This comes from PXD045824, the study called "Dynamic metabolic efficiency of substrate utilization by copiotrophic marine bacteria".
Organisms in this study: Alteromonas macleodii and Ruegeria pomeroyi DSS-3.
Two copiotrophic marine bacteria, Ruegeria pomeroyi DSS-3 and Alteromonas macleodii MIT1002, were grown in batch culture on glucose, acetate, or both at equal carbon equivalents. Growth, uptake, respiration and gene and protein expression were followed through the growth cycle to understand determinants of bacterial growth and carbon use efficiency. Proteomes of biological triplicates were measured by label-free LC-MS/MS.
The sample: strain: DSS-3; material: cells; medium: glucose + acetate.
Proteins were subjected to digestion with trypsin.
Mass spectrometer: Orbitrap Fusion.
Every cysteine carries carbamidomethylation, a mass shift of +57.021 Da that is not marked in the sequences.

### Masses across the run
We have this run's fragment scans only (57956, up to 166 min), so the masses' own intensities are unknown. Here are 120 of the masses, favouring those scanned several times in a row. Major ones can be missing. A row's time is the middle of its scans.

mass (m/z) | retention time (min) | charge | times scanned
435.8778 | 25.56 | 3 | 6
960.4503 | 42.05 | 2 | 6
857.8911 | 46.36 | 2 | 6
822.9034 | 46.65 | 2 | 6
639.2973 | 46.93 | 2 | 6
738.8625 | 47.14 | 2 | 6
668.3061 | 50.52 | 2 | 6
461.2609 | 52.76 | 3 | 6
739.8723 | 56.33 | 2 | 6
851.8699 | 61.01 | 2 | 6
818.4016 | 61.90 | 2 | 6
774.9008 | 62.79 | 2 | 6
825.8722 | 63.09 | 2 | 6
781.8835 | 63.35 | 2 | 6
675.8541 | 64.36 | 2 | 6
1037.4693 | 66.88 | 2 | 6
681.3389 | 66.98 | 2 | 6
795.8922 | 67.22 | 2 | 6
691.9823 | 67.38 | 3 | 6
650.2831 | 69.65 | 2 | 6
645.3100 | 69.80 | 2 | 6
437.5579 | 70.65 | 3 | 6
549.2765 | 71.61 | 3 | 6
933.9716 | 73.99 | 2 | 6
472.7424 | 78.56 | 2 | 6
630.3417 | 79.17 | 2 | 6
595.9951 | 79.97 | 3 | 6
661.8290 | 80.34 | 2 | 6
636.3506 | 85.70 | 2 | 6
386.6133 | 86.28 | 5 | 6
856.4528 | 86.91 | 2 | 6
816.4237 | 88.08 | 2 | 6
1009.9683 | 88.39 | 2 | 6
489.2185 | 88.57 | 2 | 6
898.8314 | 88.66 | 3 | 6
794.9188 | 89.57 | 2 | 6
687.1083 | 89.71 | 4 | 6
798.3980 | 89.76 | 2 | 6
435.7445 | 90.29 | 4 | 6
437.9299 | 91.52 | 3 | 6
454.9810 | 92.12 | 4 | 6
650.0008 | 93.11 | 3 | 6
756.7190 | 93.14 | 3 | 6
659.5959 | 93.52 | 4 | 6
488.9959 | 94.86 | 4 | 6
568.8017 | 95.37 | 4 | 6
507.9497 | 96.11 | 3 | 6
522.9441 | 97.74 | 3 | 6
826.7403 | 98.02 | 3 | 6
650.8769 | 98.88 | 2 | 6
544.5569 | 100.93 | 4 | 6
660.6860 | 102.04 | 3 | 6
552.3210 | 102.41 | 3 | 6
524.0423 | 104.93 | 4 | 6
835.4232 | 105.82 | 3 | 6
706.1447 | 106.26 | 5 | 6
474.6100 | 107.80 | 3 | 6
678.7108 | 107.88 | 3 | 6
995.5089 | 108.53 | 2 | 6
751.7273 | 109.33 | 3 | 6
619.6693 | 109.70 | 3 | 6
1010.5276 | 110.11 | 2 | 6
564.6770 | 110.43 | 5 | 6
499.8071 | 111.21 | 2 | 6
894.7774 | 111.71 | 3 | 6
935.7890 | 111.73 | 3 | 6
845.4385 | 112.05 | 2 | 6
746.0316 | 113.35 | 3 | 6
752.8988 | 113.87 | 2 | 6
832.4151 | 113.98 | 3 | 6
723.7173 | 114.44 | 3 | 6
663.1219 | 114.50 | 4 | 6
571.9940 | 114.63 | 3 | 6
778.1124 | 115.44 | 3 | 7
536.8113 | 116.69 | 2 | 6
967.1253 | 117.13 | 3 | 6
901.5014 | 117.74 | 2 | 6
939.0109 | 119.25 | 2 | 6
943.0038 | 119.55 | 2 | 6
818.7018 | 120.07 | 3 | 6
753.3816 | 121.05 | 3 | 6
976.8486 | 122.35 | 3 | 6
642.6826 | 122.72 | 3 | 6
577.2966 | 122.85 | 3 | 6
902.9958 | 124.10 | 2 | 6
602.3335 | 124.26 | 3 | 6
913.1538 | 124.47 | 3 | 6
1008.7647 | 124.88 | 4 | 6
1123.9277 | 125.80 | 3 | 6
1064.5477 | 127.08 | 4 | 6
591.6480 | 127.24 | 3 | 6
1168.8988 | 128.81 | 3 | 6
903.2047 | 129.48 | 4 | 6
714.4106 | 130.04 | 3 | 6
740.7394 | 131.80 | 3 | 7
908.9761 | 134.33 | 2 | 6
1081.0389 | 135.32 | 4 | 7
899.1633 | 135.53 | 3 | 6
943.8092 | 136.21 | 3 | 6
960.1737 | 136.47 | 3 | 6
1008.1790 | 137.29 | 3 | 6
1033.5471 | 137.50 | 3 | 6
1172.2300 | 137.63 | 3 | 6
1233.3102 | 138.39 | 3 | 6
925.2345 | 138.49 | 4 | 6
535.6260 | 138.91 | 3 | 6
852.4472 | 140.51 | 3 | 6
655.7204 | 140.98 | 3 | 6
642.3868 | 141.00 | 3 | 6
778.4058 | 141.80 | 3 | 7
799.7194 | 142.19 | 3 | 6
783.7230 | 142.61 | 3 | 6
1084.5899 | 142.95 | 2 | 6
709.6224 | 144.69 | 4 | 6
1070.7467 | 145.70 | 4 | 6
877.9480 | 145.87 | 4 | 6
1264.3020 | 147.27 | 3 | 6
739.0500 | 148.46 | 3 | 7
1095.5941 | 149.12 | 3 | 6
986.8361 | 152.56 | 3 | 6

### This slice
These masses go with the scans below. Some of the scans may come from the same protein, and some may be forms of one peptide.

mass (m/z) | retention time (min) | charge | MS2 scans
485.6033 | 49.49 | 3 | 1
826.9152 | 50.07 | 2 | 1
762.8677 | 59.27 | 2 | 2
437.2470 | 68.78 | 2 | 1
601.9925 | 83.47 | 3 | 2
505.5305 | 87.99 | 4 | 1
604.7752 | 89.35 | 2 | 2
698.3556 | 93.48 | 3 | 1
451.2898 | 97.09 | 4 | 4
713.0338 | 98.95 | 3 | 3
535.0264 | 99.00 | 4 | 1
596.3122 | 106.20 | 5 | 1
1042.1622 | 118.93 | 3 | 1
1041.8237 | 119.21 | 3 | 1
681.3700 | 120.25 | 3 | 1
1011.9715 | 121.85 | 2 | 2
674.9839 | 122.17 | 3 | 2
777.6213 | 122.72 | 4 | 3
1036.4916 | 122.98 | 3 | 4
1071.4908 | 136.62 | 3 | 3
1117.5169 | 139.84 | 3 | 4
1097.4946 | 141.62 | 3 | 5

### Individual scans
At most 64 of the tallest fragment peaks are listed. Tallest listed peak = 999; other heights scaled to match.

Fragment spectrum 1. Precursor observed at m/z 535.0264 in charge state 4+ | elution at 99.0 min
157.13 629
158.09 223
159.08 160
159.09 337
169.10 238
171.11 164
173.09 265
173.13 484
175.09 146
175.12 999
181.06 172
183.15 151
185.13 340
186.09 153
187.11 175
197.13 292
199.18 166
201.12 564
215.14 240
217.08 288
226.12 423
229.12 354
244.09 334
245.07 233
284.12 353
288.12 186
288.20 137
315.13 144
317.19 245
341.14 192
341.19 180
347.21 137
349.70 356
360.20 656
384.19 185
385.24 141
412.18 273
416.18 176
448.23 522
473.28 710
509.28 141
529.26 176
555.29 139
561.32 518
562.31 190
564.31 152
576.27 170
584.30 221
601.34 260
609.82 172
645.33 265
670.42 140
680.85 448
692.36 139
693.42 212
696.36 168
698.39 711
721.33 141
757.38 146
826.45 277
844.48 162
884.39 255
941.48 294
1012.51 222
Best hit: TADQLLDLGTPADGAPQLGQR
Confidence in the match: 99%
Lower-ranked matches: none
Marked peaks: 158.09 y1-NH3; 173.09 b2; 175.12 y1; 226.12 int. GAP; 284.12 int. PAD; 288.12 b3; 315.13 int. ADQ; 341.14 int. PADG; 341.19 y6-NH3++; 349.70 y6++; 360.20 y3; 412.18 int. PADGA; 416.18 b4; 473.28 y4; 529.26 b5; 555.29 y11++; 601.34 y5; 698.39 y6; 757.38 b7; 826.45 y8; 941.48 y9; 1012.51 y10
Probably co-isolated: FKNADFDAMLMAAR (3+, m/z 534.26): 317.19 y3; 448.23 y4; 561.32 y5; 576.27 b5; 692.36 y6

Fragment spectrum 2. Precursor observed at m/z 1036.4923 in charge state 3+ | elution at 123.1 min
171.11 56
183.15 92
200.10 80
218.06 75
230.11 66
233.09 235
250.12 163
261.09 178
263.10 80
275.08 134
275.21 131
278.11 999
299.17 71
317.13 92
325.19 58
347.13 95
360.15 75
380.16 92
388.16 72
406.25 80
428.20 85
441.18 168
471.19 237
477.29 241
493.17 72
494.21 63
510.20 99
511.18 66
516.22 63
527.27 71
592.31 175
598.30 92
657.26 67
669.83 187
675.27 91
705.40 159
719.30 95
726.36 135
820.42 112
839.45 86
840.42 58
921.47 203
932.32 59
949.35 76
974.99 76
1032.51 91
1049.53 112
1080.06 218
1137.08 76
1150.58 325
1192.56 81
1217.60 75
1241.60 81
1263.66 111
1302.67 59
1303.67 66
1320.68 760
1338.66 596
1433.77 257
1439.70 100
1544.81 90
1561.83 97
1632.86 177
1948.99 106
Best hit: YNYSFCNPIGCVAQIGLTQTDIDAMKK
Confidence in the match: 99%
Lower-ranked matches: none
Marked peaks: 171.11 int. IG; 200.10 int. AQ; 218.06 int. GC; 230.11 int. TQ; 250.12 a2; 261.09 b2-NH3; 275.08 int. CN; 275.21 y2; 278.11 b2; 299.17 int. VAQ; 317.13 int. GCV; 325.19 int. NPI; 388.16 int. GCVA; 406.25 y3; 428.20 int. PIGC; 441.18 b3; 477.29 y4; 510.20 b4-H2O; 511.18 b4-NH3; 592.31 y5; 598.30 int. PIGCVA; 657.26 b5-H2O; 705.40 y6; 820.42 y7; 921.47 y8; 932.32 b7-NH3; 949.35 b7; 974.99 y18++; 1032.51 y9-NH3; 1049.53 y9; 1080.06 y20++; 1137.08 y21++; 1150.58 y10; 1263.66 y11; 1302.67 y12-H2O; 1303.67 y12-H2O 13C; 1320.68 y12; 1433.77 y13; 1544.81 y14-NH3; 1561.83 y14; 1632.86 y15; 1948.99 y18

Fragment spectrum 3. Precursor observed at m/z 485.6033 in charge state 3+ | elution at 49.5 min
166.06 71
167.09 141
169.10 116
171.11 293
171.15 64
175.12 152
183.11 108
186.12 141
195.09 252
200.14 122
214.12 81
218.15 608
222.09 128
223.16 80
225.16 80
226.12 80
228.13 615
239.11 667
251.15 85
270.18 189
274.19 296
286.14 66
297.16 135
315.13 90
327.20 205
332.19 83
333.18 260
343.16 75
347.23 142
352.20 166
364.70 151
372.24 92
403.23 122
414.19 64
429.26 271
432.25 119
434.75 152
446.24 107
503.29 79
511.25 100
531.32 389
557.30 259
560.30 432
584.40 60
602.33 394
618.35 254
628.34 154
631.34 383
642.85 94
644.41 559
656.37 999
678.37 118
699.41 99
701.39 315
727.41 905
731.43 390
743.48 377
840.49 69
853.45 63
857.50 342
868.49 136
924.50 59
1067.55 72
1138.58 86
Best hit: VALRTDAPAGAVDAK
Confidence in the match: 99%
Lower-ranked matches: none
Marked peaks: 167.09 y3++; 171.11 b2; 200.14 y2-H2O; 218.15 y2; 226.12 int. PAG; 286.14 int. AVD; 297.16 int. APAG; 333.18 y3; 343.16 int. GAVD; 364.70 y8++; 432.25 y4; 503.29 y5; 511.25 int. PAGAVD; 560.30 y6; 631.34 y7; 642.85 y13++; 656.37 b6; 678.37 y14++; 699.41 a7; 727.41 b7
Probably co-isolated: INVIKEVR (2+, m/z 485.81): 175.12 y1; 228.13 b2; 274.19 y2; 327.20 b3; 403.23 y3; 531.32 y4; 644.41 y5; 743.48 y6

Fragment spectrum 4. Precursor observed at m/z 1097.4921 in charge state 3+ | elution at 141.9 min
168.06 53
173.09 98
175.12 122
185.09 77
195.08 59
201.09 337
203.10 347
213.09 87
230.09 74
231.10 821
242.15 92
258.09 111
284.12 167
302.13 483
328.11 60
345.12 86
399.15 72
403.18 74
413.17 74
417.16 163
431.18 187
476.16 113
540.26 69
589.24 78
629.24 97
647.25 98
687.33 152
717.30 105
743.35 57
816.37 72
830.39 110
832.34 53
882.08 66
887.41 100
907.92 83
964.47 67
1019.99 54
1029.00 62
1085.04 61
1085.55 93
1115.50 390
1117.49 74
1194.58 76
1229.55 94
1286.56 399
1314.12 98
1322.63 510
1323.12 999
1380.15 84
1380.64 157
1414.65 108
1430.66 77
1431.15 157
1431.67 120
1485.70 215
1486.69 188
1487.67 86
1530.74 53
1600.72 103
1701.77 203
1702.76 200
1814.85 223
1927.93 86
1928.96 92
Best hit: TEAETDPCSMLQILTDAKGNPMAEFSMFR
Confidence in the match: 90%
Lower-ranked matches: none
Marked peaks: 173.09 int. EA-CO; 175.12 y1; 201.09 int. EA; 203.10 a2; 213.09 b2-H2O; 230.09 int. PC-CO; 231.10 b2; 242.15 int. LQ; 258.09 int. PC; 284.12 b3-H2O; 302.13 b3; 345.12 int. PCS; 403.18 a4; 413.17 b4-H2O; 417.16 int. AETD; 431.18 b4; 476.16 int. PCSM; 540.26 y4; 589.24 int. PCSML; 629.24 b6-H2O; 647.25 b6; 687.33 y5; 717.30 int. PCSMLQ; 743.35 y13++; 816.37 y6; 887.41 y7; 907.92 y16++; 964.47 y17++; 1019.99 y18-NH3++; 1085.04 y19++; 1085.55 y19++ 13C; 1115.50 y9; 1229.55 y10; 1286.56 y11; 1314.12 y23-NH3++; 1322.63 y23++; 1380.15 y24++; 1380.64 y24++ 13C; 1414.65 y12; 1430.66 y25++; 1485.70 y13; 1486.69 y26-NH3++; 1600.72 y14; 1701.77 y15; 1814.85 y16; 1927.93 y17

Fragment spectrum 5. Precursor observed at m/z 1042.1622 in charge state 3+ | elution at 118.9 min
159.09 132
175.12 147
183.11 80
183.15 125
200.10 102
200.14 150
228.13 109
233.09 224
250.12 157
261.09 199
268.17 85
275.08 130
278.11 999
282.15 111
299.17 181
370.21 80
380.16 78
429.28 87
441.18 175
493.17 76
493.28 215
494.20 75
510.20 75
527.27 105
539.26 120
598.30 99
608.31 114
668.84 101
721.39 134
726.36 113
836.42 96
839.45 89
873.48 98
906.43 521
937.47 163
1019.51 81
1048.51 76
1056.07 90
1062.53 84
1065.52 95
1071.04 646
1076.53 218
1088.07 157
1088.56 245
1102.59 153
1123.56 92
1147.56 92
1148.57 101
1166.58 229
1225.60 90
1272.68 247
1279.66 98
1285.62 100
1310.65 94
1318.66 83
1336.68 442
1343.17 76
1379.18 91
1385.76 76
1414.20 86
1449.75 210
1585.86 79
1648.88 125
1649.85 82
Best hit: YNYSFCNPIGCVAQIGLTQTDIDAM(ox)KK selected as M+1
Confidence in the match: 85%
Lower-ranked matches: YNYSFCN(deam)PIGCVAQIGLTQTDIDAM(ox)KK (10%)
Marked peaks under the best match: 200.10 int. AQ; 250.12 a2; 261.09 b2-NH3; 268.17 int. PIG; 275.08 int. CN; 278.11 b2; 299.17 int. VAQ; 370.21 int. AQIG; 429.28 y4-CH4SO; 441.18 b3; 493.28 y4; 510.20 b4-H2O; 527.27 int. PIGCV; 598.30 int. PIGCVA; 608.31 y5; 668.84 y12++; 721.39 y6; 836.42 y7; 937.47 y8; 1056.07 y20-CH4SO++; 1065.52 y9; 1088.07 y20++; 1088.56 y20++ 13C; 1148.57 y10-H2O; 1166.58 y10; 1272.68 y12-CH4SO; 1279.66 y11; 1318.66 y12-H2O; 1336.68 y12; 1385.76 y13-CH4SO; 1449.75 y13; 1648.88 y15

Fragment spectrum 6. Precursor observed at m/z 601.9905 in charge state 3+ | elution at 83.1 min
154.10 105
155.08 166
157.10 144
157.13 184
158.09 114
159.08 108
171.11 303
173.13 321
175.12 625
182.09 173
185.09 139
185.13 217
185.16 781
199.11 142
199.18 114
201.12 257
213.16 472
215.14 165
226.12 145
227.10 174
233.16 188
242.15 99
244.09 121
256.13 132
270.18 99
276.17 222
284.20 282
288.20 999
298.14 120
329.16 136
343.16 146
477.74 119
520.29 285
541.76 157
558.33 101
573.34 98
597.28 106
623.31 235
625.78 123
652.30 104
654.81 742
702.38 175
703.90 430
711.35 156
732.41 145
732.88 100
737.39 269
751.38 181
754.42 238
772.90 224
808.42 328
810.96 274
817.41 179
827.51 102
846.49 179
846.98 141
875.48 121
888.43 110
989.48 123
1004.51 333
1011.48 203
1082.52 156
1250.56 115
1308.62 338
Best hit: LVAVLPEAGHDEGEVLR
Confidence in the match: 99%
Lower-ranked matches: none
Marked peaks: 158.09 y1-NH3; 171.11 int. VA; 175.12 y1; 185.16 a2; 199.11 int. PE-CO; 213.16 b2; 227.10 int. PE; 270.18 int. VAV; 284.20 b3; 288.20 y2; 298.14 int. PEA; 477.74 y8++; 541.76 y10++; 573.34 y5; 597.28 y11-H2O++; 654.81 y12++; 702.38 y6; 711.35 y13++; 817.41 y7; 1011.48 y9; 1082.52 y10; 1308.62 y12
Probably co-isolated: QAFISAEDKNFYTHQGYDLR (4+, m/z 601.54): 623.31 y5; 751.38 y6; 888.43 y7; 989.48 y8

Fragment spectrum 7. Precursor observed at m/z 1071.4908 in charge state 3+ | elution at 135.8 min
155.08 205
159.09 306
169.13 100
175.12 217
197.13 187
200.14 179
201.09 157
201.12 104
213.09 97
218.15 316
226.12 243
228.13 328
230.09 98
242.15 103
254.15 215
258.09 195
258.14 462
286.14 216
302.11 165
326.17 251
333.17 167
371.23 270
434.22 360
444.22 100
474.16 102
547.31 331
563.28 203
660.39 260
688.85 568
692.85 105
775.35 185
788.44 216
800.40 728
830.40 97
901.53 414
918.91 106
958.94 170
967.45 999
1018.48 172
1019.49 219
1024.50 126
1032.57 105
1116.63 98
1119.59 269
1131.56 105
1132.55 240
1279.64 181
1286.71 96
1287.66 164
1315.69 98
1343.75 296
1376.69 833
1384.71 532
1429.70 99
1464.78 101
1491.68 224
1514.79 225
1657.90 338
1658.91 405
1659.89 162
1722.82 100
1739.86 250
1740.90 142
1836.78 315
Best hit: IGDWDMACIKTEAETDPCSMLQILTDAK
Confidence in the match: 99%
Lower-ranked matches: none
Marked peaks: 159.09 immonium W; 200.14 y2-H2O; 201.12 y2-NH3; 218.15 y2; 258.14 a3; 286.14 b3; 333.17 y3; 434.22 y4; 474.16 int. GDWD; 547.31 y5; 660.39 y6; 688.85 y12++; 788.44 y7; 901.53 y8; 1032.57 y9; 1119.59 y10; 1132.55 y20++; 1279.64 y11; 1376.69 y12; 1491.68 b13; 1836.78 b16

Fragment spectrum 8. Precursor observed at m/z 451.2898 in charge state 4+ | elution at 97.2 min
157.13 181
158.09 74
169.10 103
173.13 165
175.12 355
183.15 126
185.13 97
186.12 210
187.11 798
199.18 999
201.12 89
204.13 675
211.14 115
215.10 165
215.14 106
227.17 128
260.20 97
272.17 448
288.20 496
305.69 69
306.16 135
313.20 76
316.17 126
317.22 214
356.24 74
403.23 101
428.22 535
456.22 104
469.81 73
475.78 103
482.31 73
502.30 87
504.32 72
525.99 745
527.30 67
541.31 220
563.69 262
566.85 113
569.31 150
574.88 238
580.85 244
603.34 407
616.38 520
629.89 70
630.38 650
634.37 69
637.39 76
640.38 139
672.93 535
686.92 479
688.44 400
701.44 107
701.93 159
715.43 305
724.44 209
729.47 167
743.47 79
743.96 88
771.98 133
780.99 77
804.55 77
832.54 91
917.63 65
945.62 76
Best hit: unknown

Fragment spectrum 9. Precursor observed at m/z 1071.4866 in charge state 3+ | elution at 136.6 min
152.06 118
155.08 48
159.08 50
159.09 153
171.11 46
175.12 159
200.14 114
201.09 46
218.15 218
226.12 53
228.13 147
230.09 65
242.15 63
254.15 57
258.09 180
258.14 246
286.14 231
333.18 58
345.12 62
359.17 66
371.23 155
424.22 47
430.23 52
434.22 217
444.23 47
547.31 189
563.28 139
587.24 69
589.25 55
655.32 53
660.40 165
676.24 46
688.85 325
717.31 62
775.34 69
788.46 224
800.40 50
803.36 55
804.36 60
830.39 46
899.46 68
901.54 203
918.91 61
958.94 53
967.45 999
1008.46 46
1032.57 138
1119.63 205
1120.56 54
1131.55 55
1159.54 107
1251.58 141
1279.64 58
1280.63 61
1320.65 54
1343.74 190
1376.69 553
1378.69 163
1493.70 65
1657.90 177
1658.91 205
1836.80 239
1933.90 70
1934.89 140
Same precursor as scan 7. Shared peaks include scan 7's y5, y6, y7, y8, y9, y11, y12 and y12++.
Best hit: IGDWDMACIKTEAETDPCSMLQILTDAK
Confidence in the match: 99%
Lower-ranked matches: none
Marked peaks: 159.09 immonium W; 171.11 b2; 200.14 y2-H2O; 201.09 int. EA; 218.15 y2; 230.09 int. PC-CO; 242.15 int. LQ; 258.09 int. PC; 258.14 a3; 286.14 b3; 333.18 y3; 345.12 int. PCS; 430.23 int. KTEA; 434.22 y4; 547.31 y5; 587.24 b5; 589.25 int. PCSML; 660.40 y6; 688.85 y12++; 788.46 y7; 901.54 y8; 1032.57 y9; 1119.63 y10; 1279.64 y11; 1280.63 y11 13C; 1376.69 y12; 1836.80 b16

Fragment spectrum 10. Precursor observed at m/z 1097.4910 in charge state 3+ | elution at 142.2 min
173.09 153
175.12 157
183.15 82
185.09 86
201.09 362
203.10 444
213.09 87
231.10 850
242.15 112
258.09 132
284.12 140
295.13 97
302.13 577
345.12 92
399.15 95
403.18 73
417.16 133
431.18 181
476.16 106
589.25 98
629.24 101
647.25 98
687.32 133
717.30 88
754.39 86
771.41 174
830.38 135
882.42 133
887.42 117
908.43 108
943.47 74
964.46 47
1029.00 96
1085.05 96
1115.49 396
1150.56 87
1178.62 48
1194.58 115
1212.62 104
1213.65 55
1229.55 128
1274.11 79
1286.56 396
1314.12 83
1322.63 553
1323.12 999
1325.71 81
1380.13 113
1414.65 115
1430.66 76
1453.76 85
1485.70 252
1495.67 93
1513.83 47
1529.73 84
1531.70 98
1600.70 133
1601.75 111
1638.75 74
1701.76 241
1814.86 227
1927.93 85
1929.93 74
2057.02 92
Same precursor as scan 4 and at about the same time. Shared peaks include that scan's y15, y16, y17, y17++, y19++, y23++, y24++ and y25++.
Best hit: TEAETDPCSMLQILTDAKGNPMAEFSMFR
Confidence in the match: 90%
Lower-ranked matches: none
Marked peaks: 173.09 int. EA-CO; 175.12 y1; 201.09 int. EA; 203.10 a2; 213.09 b2-H2O; 231.10 b2; 242.15 int. LQ; 258.09 int. PC; 284.12 b3-H2O; 302.13 b3; 345.12 int. PCS; 403.18 a4; 417.16 int. AETD; 431.18 b4; 476.16 int. PCSM; 589.25 int. PCSML; 629.24 b6-H2O; 647.25 b6; 687.32 y5; 717.30 int. PCSMLQ; 887.42 y7; 964.46 y17++; 1085.05 y19++; 1115.49 y9; 1150.56 y20++; 1229.55 y10; 1274.11 y22++; 1286.56 y11; 1314.12 y23-NH3++; 1322.63 y23++; 1323.12 y23++ 13C; 1380.13 y24++; 1414.65 y12; 1430.66 y25++; 1485.70 y13; 1600.70 y14; 1701.76 y15; 1814.86 y16; 1927.93 y17

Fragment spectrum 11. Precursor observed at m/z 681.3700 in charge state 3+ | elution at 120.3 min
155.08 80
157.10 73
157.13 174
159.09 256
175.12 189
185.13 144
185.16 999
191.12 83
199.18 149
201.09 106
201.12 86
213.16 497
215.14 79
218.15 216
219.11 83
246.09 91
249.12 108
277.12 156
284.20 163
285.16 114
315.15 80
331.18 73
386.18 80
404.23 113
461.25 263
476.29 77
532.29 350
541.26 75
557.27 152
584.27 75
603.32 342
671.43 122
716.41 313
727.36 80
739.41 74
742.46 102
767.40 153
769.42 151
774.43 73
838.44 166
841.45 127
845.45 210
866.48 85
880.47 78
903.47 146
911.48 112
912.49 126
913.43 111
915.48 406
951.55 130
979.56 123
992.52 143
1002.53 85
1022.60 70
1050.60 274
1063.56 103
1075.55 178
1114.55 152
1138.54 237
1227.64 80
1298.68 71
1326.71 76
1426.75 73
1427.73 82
Best hit: VIAVDRDPLAFELAAGWAK
Confidence in the match: 90%
Lower-ranked matches: none
Marked peaks: 157.13 int. IA-CO; 159.09 immonium W; 185.13 int. IA; 185.16 a2; 191.12 int. AF-CO; 201.12 y2-NH3; 213.16 b2; 218.15 y2; 219.11 int. AF; 249.12 int. FE-CO; 277.12 int. FE; 284.20 b3; 315.15 int. AGW; 386.18 int. AAGW; 404.23 y3; 461.25 y4; 532.29 y5; 603.32 y6; 716.41 y7; 769.42 b7; 845.45 y8; 866.48 b8; 915.48 y17++; 979.56 b9; 992.52 y9; 1022.60 a10; 1050.60 b10; 1063.56 y10; 1326.71 b12

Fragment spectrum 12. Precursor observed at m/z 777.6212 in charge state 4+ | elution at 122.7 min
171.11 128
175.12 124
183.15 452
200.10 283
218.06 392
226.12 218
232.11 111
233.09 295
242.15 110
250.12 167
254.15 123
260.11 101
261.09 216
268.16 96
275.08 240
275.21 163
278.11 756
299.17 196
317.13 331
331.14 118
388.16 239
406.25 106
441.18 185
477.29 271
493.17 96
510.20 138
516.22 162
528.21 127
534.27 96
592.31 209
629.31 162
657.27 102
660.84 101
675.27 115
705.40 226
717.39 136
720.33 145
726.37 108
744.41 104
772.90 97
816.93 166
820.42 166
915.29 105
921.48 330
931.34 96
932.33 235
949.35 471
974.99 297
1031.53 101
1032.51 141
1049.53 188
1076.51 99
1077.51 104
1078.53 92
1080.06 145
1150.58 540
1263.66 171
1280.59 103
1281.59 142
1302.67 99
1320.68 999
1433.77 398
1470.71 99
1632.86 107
Same neutral mass as scan 2, at another charge and at about the same time. The peaks in common include scan 2's y9, y10, y11, y12, y13, y15, y18++ and y20++.
Best hit: YNYSFCNPIGCVAQIGLTQTDIDAMKK
Confidence in the match: 99%
Lower-ranked matches: none
Marked peaks: 171.11 int. IG; 200.10 int. AQ; 218.06 int. GC; 242.15 int. QI; 250.12 a2; 260.11 b2-H2O; 261.09 b2-NH3; 268.16 int. PIG; 275.08 int. CN; 275.21 y2; 278.11 b2; 299.17 int. VAQ; 317.13 int. GCV; 331.14 int. IGC; 388.16 int. GCVA; 406.25 y3; 441.18 b3; 477.29 y4; 510.20 b4-H2O; 528.21 b4; 592.31 y5; 657.27 b5-H2O; 660.84 y12++; 675.27 b5; 705.40 y6; 717.39 y13++; 772.90 y14-NH3++; 816.93 y15++; 820.42 y7; 921.48 y8; 931.34 b7-H2O; 932.33 b7-NH3; 949.35 b7; 974.99 y18++; 1031.53 y19++; 1049.53 y9; 1080.06 y20++; 1150.58 y10; 1263.66 y11; 1302.67 y12-H2O; 1320.68 y12; 1433.77 y13; 1632.86 y15

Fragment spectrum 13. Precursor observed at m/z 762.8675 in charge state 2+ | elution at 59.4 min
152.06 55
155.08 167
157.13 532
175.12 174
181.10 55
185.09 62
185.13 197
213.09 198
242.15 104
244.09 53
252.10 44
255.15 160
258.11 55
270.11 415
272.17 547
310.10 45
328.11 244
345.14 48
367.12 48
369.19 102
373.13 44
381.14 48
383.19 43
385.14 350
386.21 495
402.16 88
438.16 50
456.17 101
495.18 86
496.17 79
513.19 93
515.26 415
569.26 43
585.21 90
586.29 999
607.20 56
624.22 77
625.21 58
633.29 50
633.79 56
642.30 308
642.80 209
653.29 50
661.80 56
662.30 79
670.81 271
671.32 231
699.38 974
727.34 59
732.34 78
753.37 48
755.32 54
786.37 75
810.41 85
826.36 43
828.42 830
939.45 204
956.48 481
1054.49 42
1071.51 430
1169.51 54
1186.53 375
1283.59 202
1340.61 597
Best hit: AIGPDDQELAENPR
Confidence in the match: 99%
Lower-ranked matches: none
Marked peaks: 155.08 int. GP; 157.13 a2; 175.12 y1; 185.09 int. PD-CO; 185.13 b2; 213.09 int. PD; 242.15 b3; 244.09 int. DQ; 255.15 y2-NH3; 258.11 int. QE; 270.11 int. GPD; 272.17 y2; 328.11 int. PDD; 369.19 y3-NH3; 373.13 int. DQE; 383.19 int. IGPD; 385.14 int. GPDD; 386.21 y3; 456.17 int. PDDQ; 515.26 y4; 569.26 b6; 585.21 int. PDDQE; 586.29 y5; 633.29 y11-H2O++; 633.79 y11-NH3++; 661.80 y12-H2O++; 662.30 y12-NH3++; 670.81 y12++; 699.38 y6; 810.41 y7-H2O; 826.36 b8; 828.42 y7; 956.48 y8; 1054.49 y9-NH3; 1071.51 y9; 1169.51 y10-NH3; 1186.53 y10; 1283.59 y11; 1340.61 y12

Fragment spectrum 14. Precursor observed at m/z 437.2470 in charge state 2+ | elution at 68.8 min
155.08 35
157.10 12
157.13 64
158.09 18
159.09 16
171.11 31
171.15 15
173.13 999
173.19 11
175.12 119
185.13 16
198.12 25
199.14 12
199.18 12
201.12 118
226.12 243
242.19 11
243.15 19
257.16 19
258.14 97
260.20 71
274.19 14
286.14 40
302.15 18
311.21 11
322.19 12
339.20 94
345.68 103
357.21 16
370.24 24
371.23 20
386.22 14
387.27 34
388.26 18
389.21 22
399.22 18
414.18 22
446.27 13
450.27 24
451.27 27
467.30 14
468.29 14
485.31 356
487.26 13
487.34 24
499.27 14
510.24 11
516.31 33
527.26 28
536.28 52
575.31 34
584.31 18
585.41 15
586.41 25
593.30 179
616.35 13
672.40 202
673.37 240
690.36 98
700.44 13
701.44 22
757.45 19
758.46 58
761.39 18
Best hit: SIGMPQLK
Confidence in the match: 95%
Lower-ranked matches: none
Marked peaks: 173.13 a2; 198.12 int. PQ-CO; 201.12 b2; 226.12 int. PQ; 242.19 y2-H2O; 258.14 b3; 260.20 y2; 339.20 int. PQL; 370.24 y3-H2O; 371.23 y3-NH3; 414.18 int. GMPQ; 467.30 y4-H2O; 468.29 y4-NH3; 485.31 y4; 616.35 y5; 673.37 y6
Probably co-isolated: LGDVVLVR (2+, m/z 435.77): 171.11 b2; 175.12 y1; 274.19 y2; 286.14 b3; 387.27 y3; 585.41 y5; 700.44 y6; 757.45 y7

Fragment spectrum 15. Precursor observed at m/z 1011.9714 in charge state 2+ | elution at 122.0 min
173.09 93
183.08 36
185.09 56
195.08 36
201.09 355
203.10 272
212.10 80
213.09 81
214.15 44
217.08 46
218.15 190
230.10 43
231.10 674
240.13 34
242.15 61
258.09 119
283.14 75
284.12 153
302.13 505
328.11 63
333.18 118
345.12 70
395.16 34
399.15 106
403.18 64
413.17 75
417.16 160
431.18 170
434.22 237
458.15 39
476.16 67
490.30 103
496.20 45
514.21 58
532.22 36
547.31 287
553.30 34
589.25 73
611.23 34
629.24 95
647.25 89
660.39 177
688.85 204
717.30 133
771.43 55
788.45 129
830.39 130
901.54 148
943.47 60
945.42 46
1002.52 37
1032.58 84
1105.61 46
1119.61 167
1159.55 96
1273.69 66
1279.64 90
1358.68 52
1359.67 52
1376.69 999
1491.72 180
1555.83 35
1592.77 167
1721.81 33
Relative to scan 9, this peptide measures about 1189.51 Da lighter. Recurring here: scan 9's y6, y7, y8, y9, y10, y11, y12 and y12++.
Best hit: TEAETDPCSMLQILTDAK
Confidence in the match: 99%
Lower-ranked matches: none
Marked peaks: 173.09 int. EA-CO; 183.08 int. EA-H2O; 201.09 int. EA; 203.10 a2; 213.09 b2-H2O; 214.15 int. LQ-CO; 217.08 int. TD; 218.15 y2; 230.10 int. PC-CO; 231.10 b2; 242.15 int. LQ; 258.09 int. PC; 284.12 b3-H2O; 302.13 b3; 333.18 y3; 345.12 int. PCS; 403.18 a4; 413.17 b4-H2O; 417.16 int. AETD; 431.18 b4; 434.22 y4; 476.16 int. PCSM; 514.21 b5-H2O; 532.22 b5; 547.31 y5; 589.25 int. PCSML; 629.24 b6-H2O; 647.25 b6; 660.39 y6; 688.85 y12++; 717.30 int. PCSMLQ; 771.43 y7-NH3; 788.45 y7; 901.54 y8; 1032.58 y9; 1119.61 y10; 1279.64 y11; 1358.68 y12-H2O; 1359.67 y12-NH3; 1376.69 y12; 1491.72 y13; 1592.77 y14; 1721.81 y15
Probably co-isolated: MGYEDKLASLGVTLPNAPAPAANYVPFVK (3+, m/z 1011.86): 490.30 y4; 1105.61 y10; 1273.69 y12; 1555.83 y15

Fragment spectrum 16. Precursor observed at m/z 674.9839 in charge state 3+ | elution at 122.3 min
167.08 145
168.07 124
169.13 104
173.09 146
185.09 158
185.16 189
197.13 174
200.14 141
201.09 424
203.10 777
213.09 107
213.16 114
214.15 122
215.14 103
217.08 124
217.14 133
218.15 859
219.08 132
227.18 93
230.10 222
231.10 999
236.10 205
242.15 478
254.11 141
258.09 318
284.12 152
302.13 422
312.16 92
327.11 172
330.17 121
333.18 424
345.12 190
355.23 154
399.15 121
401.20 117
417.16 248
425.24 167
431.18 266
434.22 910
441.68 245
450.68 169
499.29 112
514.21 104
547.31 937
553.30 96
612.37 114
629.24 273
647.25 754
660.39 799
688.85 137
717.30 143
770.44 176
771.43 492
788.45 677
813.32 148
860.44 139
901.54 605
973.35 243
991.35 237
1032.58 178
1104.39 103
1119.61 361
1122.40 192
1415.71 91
The same neutral mass as scan 15, in a different charge state and at about the same time. Recurring here: scan 15's y4, y5, y6, y7, y8, y9, y10 and y12++.
Best hit: TEAETDPCSMLQILTDAK
Confidence in the match: 99%
Lower-ranked matches: none
Marked peaks: 173.09 int. EA-CO; 197.13 int. LT-H2O; 200.14 y2-H2O; 201.09 int. EA; 203.10 a2; 213.09 b2-H2O; 214.15 int. LQ-CO; 215.14 int. LT; 217.08 int. TD; 218.15 y2; 219.08 int. SM; 227.18 int. IL; 230.10 int. PC-CO; 231.10 b2; 242.15 int. LQ; 258.09 int. PC; 284.12 b3-H2O; 302.13 b3; 312.16 int. LTD-H2O; 327.11 int. PCS-H2O; 330.17 int. LTD; 333.18 y3; 345.12 int. PCS; 355.23 int. LQI; 401.20 int. LTDA; 417.16 int. AETD; 431.18 b4; 434.22 y4; 514.21 b5-H2O; 547.31 y5; 629.24 b6-H2O; 647.25 b6; 660.39 y6; 688.85 y12++; 717.30 int. PCSMLQ; 770.44 y7-H2O; 771.43 y7-NH3; 788.45 y7; 901.54 y8; 973.35 b9-H2O; 1032.58 y9; 1104.39 b10-H2O; 1119.61 y10; 1122.40 b10

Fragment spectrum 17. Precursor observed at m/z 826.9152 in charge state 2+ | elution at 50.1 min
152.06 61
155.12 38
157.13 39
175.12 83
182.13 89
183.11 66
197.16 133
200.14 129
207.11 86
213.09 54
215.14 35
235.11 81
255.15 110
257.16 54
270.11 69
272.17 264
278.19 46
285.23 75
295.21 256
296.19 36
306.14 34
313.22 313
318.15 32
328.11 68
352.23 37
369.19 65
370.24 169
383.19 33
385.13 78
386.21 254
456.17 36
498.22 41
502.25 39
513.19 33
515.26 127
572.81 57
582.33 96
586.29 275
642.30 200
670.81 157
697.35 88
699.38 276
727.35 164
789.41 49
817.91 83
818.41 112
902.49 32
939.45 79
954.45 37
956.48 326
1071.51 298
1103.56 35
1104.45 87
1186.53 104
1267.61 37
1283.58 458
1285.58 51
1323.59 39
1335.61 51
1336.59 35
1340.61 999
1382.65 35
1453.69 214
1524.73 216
Against scan 13, the neutral mass is about 128.10 Da heavier. The peaks in common include scan 13's y5, y6, y8, y9, y10, y11, y12 and y12++. Shifted by that mass: that scan's b2 to 313.22 (b3 here), b3 to 370.24 (b4 here), b6 to 697.35 (b7 here), b8 to 954.45 (b9 here).
Best hit: KAIGPDDQELAENPR
Confidence in the match: 99%
Lower-ranked matches: none
Marked peaks: 175.12 y1; 182.13 b2-H2O; 183.11 b2-NH3; 200.14 b2; 213.09 int. PD; 255.15 y2-NH3; 270.11 int. GPD; 272.17 y2; 285.23 a3; 295.21 b3-H2O; 313.22 b3; 328.11 int. PDD; 352.23 b4-H2O; 369.19 y3-NH3; 370.24 b4; 383.19 int. IGPD; 385.13 int. GPDD; 386.21 y3; 456.17 int. PDDQ; 515.26 y4; 582.33 b6; 586.29 y5; 642.30 y11++; 670.81 y12++; 697.35 b7; 699.38 y6; 727.35 y13++; 817.91 prec-H2O++; 818.41 prec-NH3++; 939.45 y8-NH3; 954.45 b9; 956.48 y8; 1071.51 y9; 1186.53 y10; 1267.61 b12; 1283.58 y11; 1340.61 y12; 1453.69 y13; 1524.73 y14

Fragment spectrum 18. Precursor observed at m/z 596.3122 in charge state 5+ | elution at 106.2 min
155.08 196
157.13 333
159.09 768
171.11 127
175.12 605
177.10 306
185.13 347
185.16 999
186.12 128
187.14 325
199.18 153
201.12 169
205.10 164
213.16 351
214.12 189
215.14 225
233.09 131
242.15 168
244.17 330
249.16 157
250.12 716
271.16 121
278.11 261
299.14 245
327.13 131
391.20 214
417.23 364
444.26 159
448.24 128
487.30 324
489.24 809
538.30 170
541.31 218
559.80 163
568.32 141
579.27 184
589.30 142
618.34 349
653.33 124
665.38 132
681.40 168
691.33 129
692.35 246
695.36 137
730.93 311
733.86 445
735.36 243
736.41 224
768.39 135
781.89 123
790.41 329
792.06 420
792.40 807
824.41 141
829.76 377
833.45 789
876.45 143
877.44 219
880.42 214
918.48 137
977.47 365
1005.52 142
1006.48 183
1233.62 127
Best hit: no reliable match

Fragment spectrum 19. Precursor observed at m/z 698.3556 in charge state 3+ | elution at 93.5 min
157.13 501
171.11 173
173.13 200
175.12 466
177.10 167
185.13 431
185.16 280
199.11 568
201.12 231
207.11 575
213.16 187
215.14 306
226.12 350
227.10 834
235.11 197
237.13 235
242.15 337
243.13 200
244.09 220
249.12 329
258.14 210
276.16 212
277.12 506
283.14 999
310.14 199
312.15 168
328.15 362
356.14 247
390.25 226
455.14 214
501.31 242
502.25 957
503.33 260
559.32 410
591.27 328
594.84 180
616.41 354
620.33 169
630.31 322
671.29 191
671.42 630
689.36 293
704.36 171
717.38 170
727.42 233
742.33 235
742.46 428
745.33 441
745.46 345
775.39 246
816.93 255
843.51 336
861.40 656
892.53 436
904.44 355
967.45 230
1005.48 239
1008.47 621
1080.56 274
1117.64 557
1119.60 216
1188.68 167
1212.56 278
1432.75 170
Best hit: YAPETVEDAPQFELLSRK
Confidence in the match: 99%
Lower-ranked matches: none
Marked peaks: 207.11 a2; 235.11 b2; 390.25 y3; 503.33 y4; 559.32 y9++; 594.84 y10++; 616.41 y5; 620.33 y16+++; 745.46 y6; 816.93 y14++; 892.53 y7; 1117.64 y9; 1188.68 y10; 1432.75 y12

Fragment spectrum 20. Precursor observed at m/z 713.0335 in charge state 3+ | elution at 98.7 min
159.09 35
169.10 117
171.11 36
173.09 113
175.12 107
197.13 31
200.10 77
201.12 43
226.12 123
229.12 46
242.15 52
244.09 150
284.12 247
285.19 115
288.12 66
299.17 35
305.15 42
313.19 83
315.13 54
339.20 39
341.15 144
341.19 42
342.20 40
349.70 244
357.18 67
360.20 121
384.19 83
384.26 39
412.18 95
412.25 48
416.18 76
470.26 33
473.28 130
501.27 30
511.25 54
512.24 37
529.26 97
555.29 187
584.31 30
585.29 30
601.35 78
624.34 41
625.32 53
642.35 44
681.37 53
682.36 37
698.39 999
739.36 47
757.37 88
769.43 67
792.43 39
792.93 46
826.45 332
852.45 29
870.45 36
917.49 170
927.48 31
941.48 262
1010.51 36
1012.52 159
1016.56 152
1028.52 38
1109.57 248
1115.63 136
The same neutral mass as scan 1, in a different charge state and at about the same time. Shared peaks include scan 1's y4, y5, y6, y6++, y8, y9, y10 and y11++.
Best hit: TADQLLDLGTPADGAPQLGQR
Confidence in the match: 99%
Lower-ranked matches: none
Marked peaks: 169.10 int. PA; 171.11 int. LG; 173.09 b2; 175.12 y1; 201.12 int. LD-CO; 226.12 int. PQ; 229.12 int. LD; 242.15 int. QL; 244.09 int. DQ; 284.12 int. PAD; 288.12 b3; 299.17 int. QLG; 315.13 int. ADQ; 339.20 int. PQL; 341.15 int. PADG; 341.19 y6-NH3++; 342.20 int. LLD; 349.70 y6++; 357.18 int. DQL; 360.20 y3; 412.18 int. PADGA; 416.18 b4; 470.26 int. DQLL; 473.28 y4; 501.27 a5; 511.25 b5-H2O; 512.24 b5-NH3; 529.26 b5; 555.29 y11++; 584.31 y5-NH3; 601.35 y5; 624.34 b6-H2O; 625.32 b6-NH3; 642.35 b6; 681.37 y6-NH3; 682.36 y14-NH3++; 698.39 y6; 739.36 b7-H2O; 757.37 b7; 769.43 y7; 826.45 y8; 852.45 b8-H2O; 870.45 b8; 927.48 b9; 941.48 y9; 1010.51 b10-H2O; 1012.52 y10; 1028.52 b10; 1109.57 y11

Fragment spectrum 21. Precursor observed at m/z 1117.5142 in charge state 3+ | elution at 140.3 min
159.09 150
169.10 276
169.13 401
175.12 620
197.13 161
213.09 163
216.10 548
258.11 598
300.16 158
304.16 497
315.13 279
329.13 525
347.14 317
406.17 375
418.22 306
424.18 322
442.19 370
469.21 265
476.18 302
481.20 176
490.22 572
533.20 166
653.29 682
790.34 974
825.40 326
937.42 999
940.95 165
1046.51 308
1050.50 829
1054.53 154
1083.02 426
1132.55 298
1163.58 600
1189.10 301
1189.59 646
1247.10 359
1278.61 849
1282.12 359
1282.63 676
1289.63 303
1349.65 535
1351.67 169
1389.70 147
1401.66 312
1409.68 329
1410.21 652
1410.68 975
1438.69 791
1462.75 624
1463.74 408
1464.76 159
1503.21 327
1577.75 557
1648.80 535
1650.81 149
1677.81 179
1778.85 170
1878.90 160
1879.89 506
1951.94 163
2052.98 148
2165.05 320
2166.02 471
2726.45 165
Best hit: MSQEGPSAADLVNTATEADLADILFHYGEER
Confidence in the match: 90%
Lower-ranked matches: none
Marked peaks: 175.12 y1; 216.10 int. SQ; 258.11 int. QE; 300.16 int. ADL; 304.16 y2; 315.13 int. QEG; 329.13 b3-H2O; 347.14 b3; 442.19 int. PSAAD; 469.21 y7++; 476.18 b4; 490.22 y4; 533.20 b5; 653.29 y5; 790.34 y6; 937.42 y7; 1050.50 y8; 1083.02 y19++; 1132.55 y20++; 1163.58 y9; 1189.10 y21++; 1278.61 y10; 1282.12 y23++; 1349.65 y11; 1409.68 y26++; 1462.75 y12; 1577.75 y13; 1648.80 y14; 1878.90 y16; 2165.05 y19

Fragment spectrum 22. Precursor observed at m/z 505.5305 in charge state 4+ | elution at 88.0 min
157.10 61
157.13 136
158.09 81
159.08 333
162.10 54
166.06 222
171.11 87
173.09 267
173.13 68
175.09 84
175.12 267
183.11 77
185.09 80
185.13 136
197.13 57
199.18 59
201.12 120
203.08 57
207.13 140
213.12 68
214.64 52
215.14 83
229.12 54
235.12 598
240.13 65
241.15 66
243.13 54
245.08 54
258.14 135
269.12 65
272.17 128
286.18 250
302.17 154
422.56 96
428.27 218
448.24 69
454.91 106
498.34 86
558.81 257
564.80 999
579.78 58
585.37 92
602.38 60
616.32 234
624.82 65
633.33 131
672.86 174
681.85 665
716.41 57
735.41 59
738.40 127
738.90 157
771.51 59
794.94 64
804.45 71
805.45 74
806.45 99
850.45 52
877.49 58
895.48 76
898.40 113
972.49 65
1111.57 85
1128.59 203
Best hit: TGVTAILPHPGNVFADRPR selected as M+1
Confidence in the match: 90%
Lower-ranked matches: none
Marked peaks: 157.10 int. GV; 157.13 int. AI-CO; 158.09 y1-NH3; 159.08 b2; 173.09 int. TA; 173.13 int. VT-CO; 175.12 y1; 183.11 int. VT-H2O; 185.13 int. AI; 201.12 int. VT; 207.13 int. PH-CO; 214.64 y3++; 235.12 int. PH; 240.13 b3-H2O; 258.14 b3; 269.12 int. PGN; 272.17 y2; 286.18 int. TAI; 422.56 y11+++; 428.27 y3; 454.91 y12+++; 564.80 y10++; 624.82 y11-NH3++; 633.33 y11++; 681.85 y12++; 794.94 y14++; 1111.57 y10-NH3; 1128.59 y10

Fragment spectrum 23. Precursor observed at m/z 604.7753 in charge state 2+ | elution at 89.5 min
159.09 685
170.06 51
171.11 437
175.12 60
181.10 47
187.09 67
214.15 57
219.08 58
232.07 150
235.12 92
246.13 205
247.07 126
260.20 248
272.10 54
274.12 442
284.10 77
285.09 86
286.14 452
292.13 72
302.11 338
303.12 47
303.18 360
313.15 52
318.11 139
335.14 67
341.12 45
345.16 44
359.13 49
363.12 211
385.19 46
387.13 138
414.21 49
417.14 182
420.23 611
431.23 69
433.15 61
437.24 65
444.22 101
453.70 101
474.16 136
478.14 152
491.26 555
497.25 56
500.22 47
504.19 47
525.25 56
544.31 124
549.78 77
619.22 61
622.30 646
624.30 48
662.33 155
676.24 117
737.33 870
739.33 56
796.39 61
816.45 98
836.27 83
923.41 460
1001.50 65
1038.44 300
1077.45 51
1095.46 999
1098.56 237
Best hit: IGDWDMACIK
Confidence in the match: 99%
Lower-ranked matches: none
Marked peaks: 159.09 immonium W; 171.11 b2; 219.08 int. DM-CO; 232.07 int. AC; 247.07 int. DM; 260.20 y2; 274.12 int. DW-CO; 286.14 b3; 302.11 int. DW; 318.11 int. DMA; 345.16 int. ACI; 359.13 int. GDW; 363.12 int. MAC; 417.14 int. DWD; 420.23 y3; 433.15 int. WDM; 453.70 y7-NH3++; 474.16 int. GDWD; 478.14 int. DMAC; 491.26 y4; 504.19 int. WDMA; 622.30 y5; 737.33 y6; 923.41 y7; 1038.44 y8; 1077.45 y9-H2O; 1095.46 y9

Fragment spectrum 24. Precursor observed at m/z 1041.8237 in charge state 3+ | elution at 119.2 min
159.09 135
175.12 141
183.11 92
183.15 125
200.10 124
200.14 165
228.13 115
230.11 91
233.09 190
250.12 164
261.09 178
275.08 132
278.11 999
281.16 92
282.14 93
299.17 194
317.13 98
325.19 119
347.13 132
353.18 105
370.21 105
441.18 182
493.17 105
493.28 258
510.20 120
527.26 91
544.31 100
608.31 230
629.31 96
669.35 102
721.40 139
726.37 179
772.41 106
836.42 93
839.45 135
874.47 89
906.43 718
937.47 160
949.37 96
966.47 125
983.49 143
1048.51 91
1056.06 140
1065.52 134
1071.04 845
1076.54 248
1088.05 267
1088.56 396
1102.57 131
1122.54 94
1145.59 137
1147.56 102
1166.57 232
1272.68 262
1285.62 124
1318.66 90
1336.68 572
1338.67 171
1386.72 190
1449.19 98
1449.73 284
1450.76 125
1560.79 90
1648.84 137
Compared with scan 12, the neutral mass is about 15.99 Da heavier. Shared peaks include scan 12's b2 and b3. Shifted by that mass: that scan's y4 to 493.28, y5 to 608.31, y6 to 721.40, y7 to 836.42, y8 to 937.47.
Best hit: YNYSFCNPIGCVAQIGLTQTDIDAM(ox)KK
Confidence in the match: 99%
Lower-ranked matches: none
Marked peaks: 250.12 a2; 261.09 b2-NH3; 278.11 b2; 299.17 int. VAQ; 317.13 int. GCV; 325.19 int. NPI; 370.21 int. AQIG; 441.18 b3; 493.28 y4; 510.20 b4-H2O; 527.26 int. PIGCV; 544.31 y5-CH4SO; 608.31 y5; 721.40 y6; 836.42 y7; 874.47 y16++; 937.47 y8; 1048.51 y9-NH3; 1056.06 y20-CH4SO++; 1065.52 y9; 1088.05 y20++; 1088.56 y20++ 13C; 1102.57 y10-CH4SO; 1166.57 y10; 1272.68 y12-CH4SO; 1318.66 y12-H2O; 1336.68 y12; 1560.79 y14-NH3; 1648.84 y15

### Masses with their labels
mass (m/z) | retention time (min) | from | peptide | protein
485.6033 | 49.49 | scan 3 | VALRTDAPAGAVDAK | rsmH
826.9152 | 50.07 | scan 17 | KAIGPDDQELAENPR | rsmH
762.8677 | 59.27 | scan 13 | AIGPDDQELAENPR | rsmH
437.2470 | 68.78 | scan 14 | SIGMPQLK | rsmH
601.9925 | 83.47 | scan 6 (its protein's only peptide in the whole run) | LVAVLPEAGHDEGEVLR | Copper-translocating P-type ATPase (Q5LKL6) (rests on one peptide)
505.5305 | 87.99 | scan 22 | TGVTAILPHPGNVFADRPR selected as M+1 | Peptidase, T4 family (Q5LNR8)
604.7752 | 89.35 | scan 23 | IGDWDMACIK | Invasion associated family protein (Q5LS37)
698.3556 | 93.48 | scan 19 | YAPETVEDAPQFELLSRK | rsmH
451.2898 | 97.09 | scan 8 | unknown | -
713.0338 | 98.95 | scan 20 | TADQLLDLGTPADGAPQLGQR | Invasion associated family protein (Q5LS37)
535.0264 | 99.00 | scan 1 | TADQLLDLGTPADGAPQLGQR | Invasion associated family protein (Q5LS37)
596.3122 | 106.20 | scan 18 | unknown | -
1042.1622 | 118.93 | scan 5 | YNYSFCNPIGCVAQIGLTQTDIDAM(ox)KK selected as M+1 | Invasion associated family protein (Q5LS37)
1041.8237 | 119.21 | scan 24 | YNYSFCNPIGCVAQIGLTQTDIDAM(ox)KK | Invasion associated family protein (Q5LS37)
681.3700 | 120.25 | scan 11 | VIAVDRDPLAFELAAGWAK | rsmH
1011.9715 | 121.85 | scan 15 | TEAETDPCSMLQILTDAK | Invasion associated family protein (Q5LS37)
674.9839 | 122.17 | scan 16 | TEAETDPCSMLQILTDAK | Invasion associated family protein (Q5LS37)
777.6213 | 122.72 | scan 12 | YNYSFCNPIGCVAQIGLTQTDIDAMKK | Invasion associated family protein (Q5LS37)
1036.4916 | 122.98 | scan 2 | YNYSFCNPIGCVAQIGLTQTDIDAMKK | Invasion associated family protein (Q5LS37)
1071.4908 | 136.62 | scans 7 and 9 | IGDWDMACIKTEAETDPCSMLQILTDAK | Invasion associated family protein (Q5LS37)
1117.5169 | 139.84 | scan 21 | MSQEGPSAADLVNTATEADLADILFHYGEER | rsmH
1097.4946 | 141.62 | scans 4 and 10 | TEAETDPCSMLQILTDAKGNPMAEFSMFR | Invasion associated family protein (Q5LS37)

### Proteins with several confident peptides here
- Scans 1, 2, 4, 5, 7, 9, 10, 12, 15, 16, 20, 23 and 24: 6 peptides of Invasion associated family protein (SPO1933, Q5LS37). These scans cover residues 57-77, 83-121 and 158-184 of its 224 residues.
- Scans 3, 11, 13, 14, 17, 19 and 21: 7 peptides of Ribosomal RNA small subunit methyltransferase H (rsmH, Q5LU79). These scans cover residues 54-72, 128-158, 266-297 and 305-327 of its 331 residues.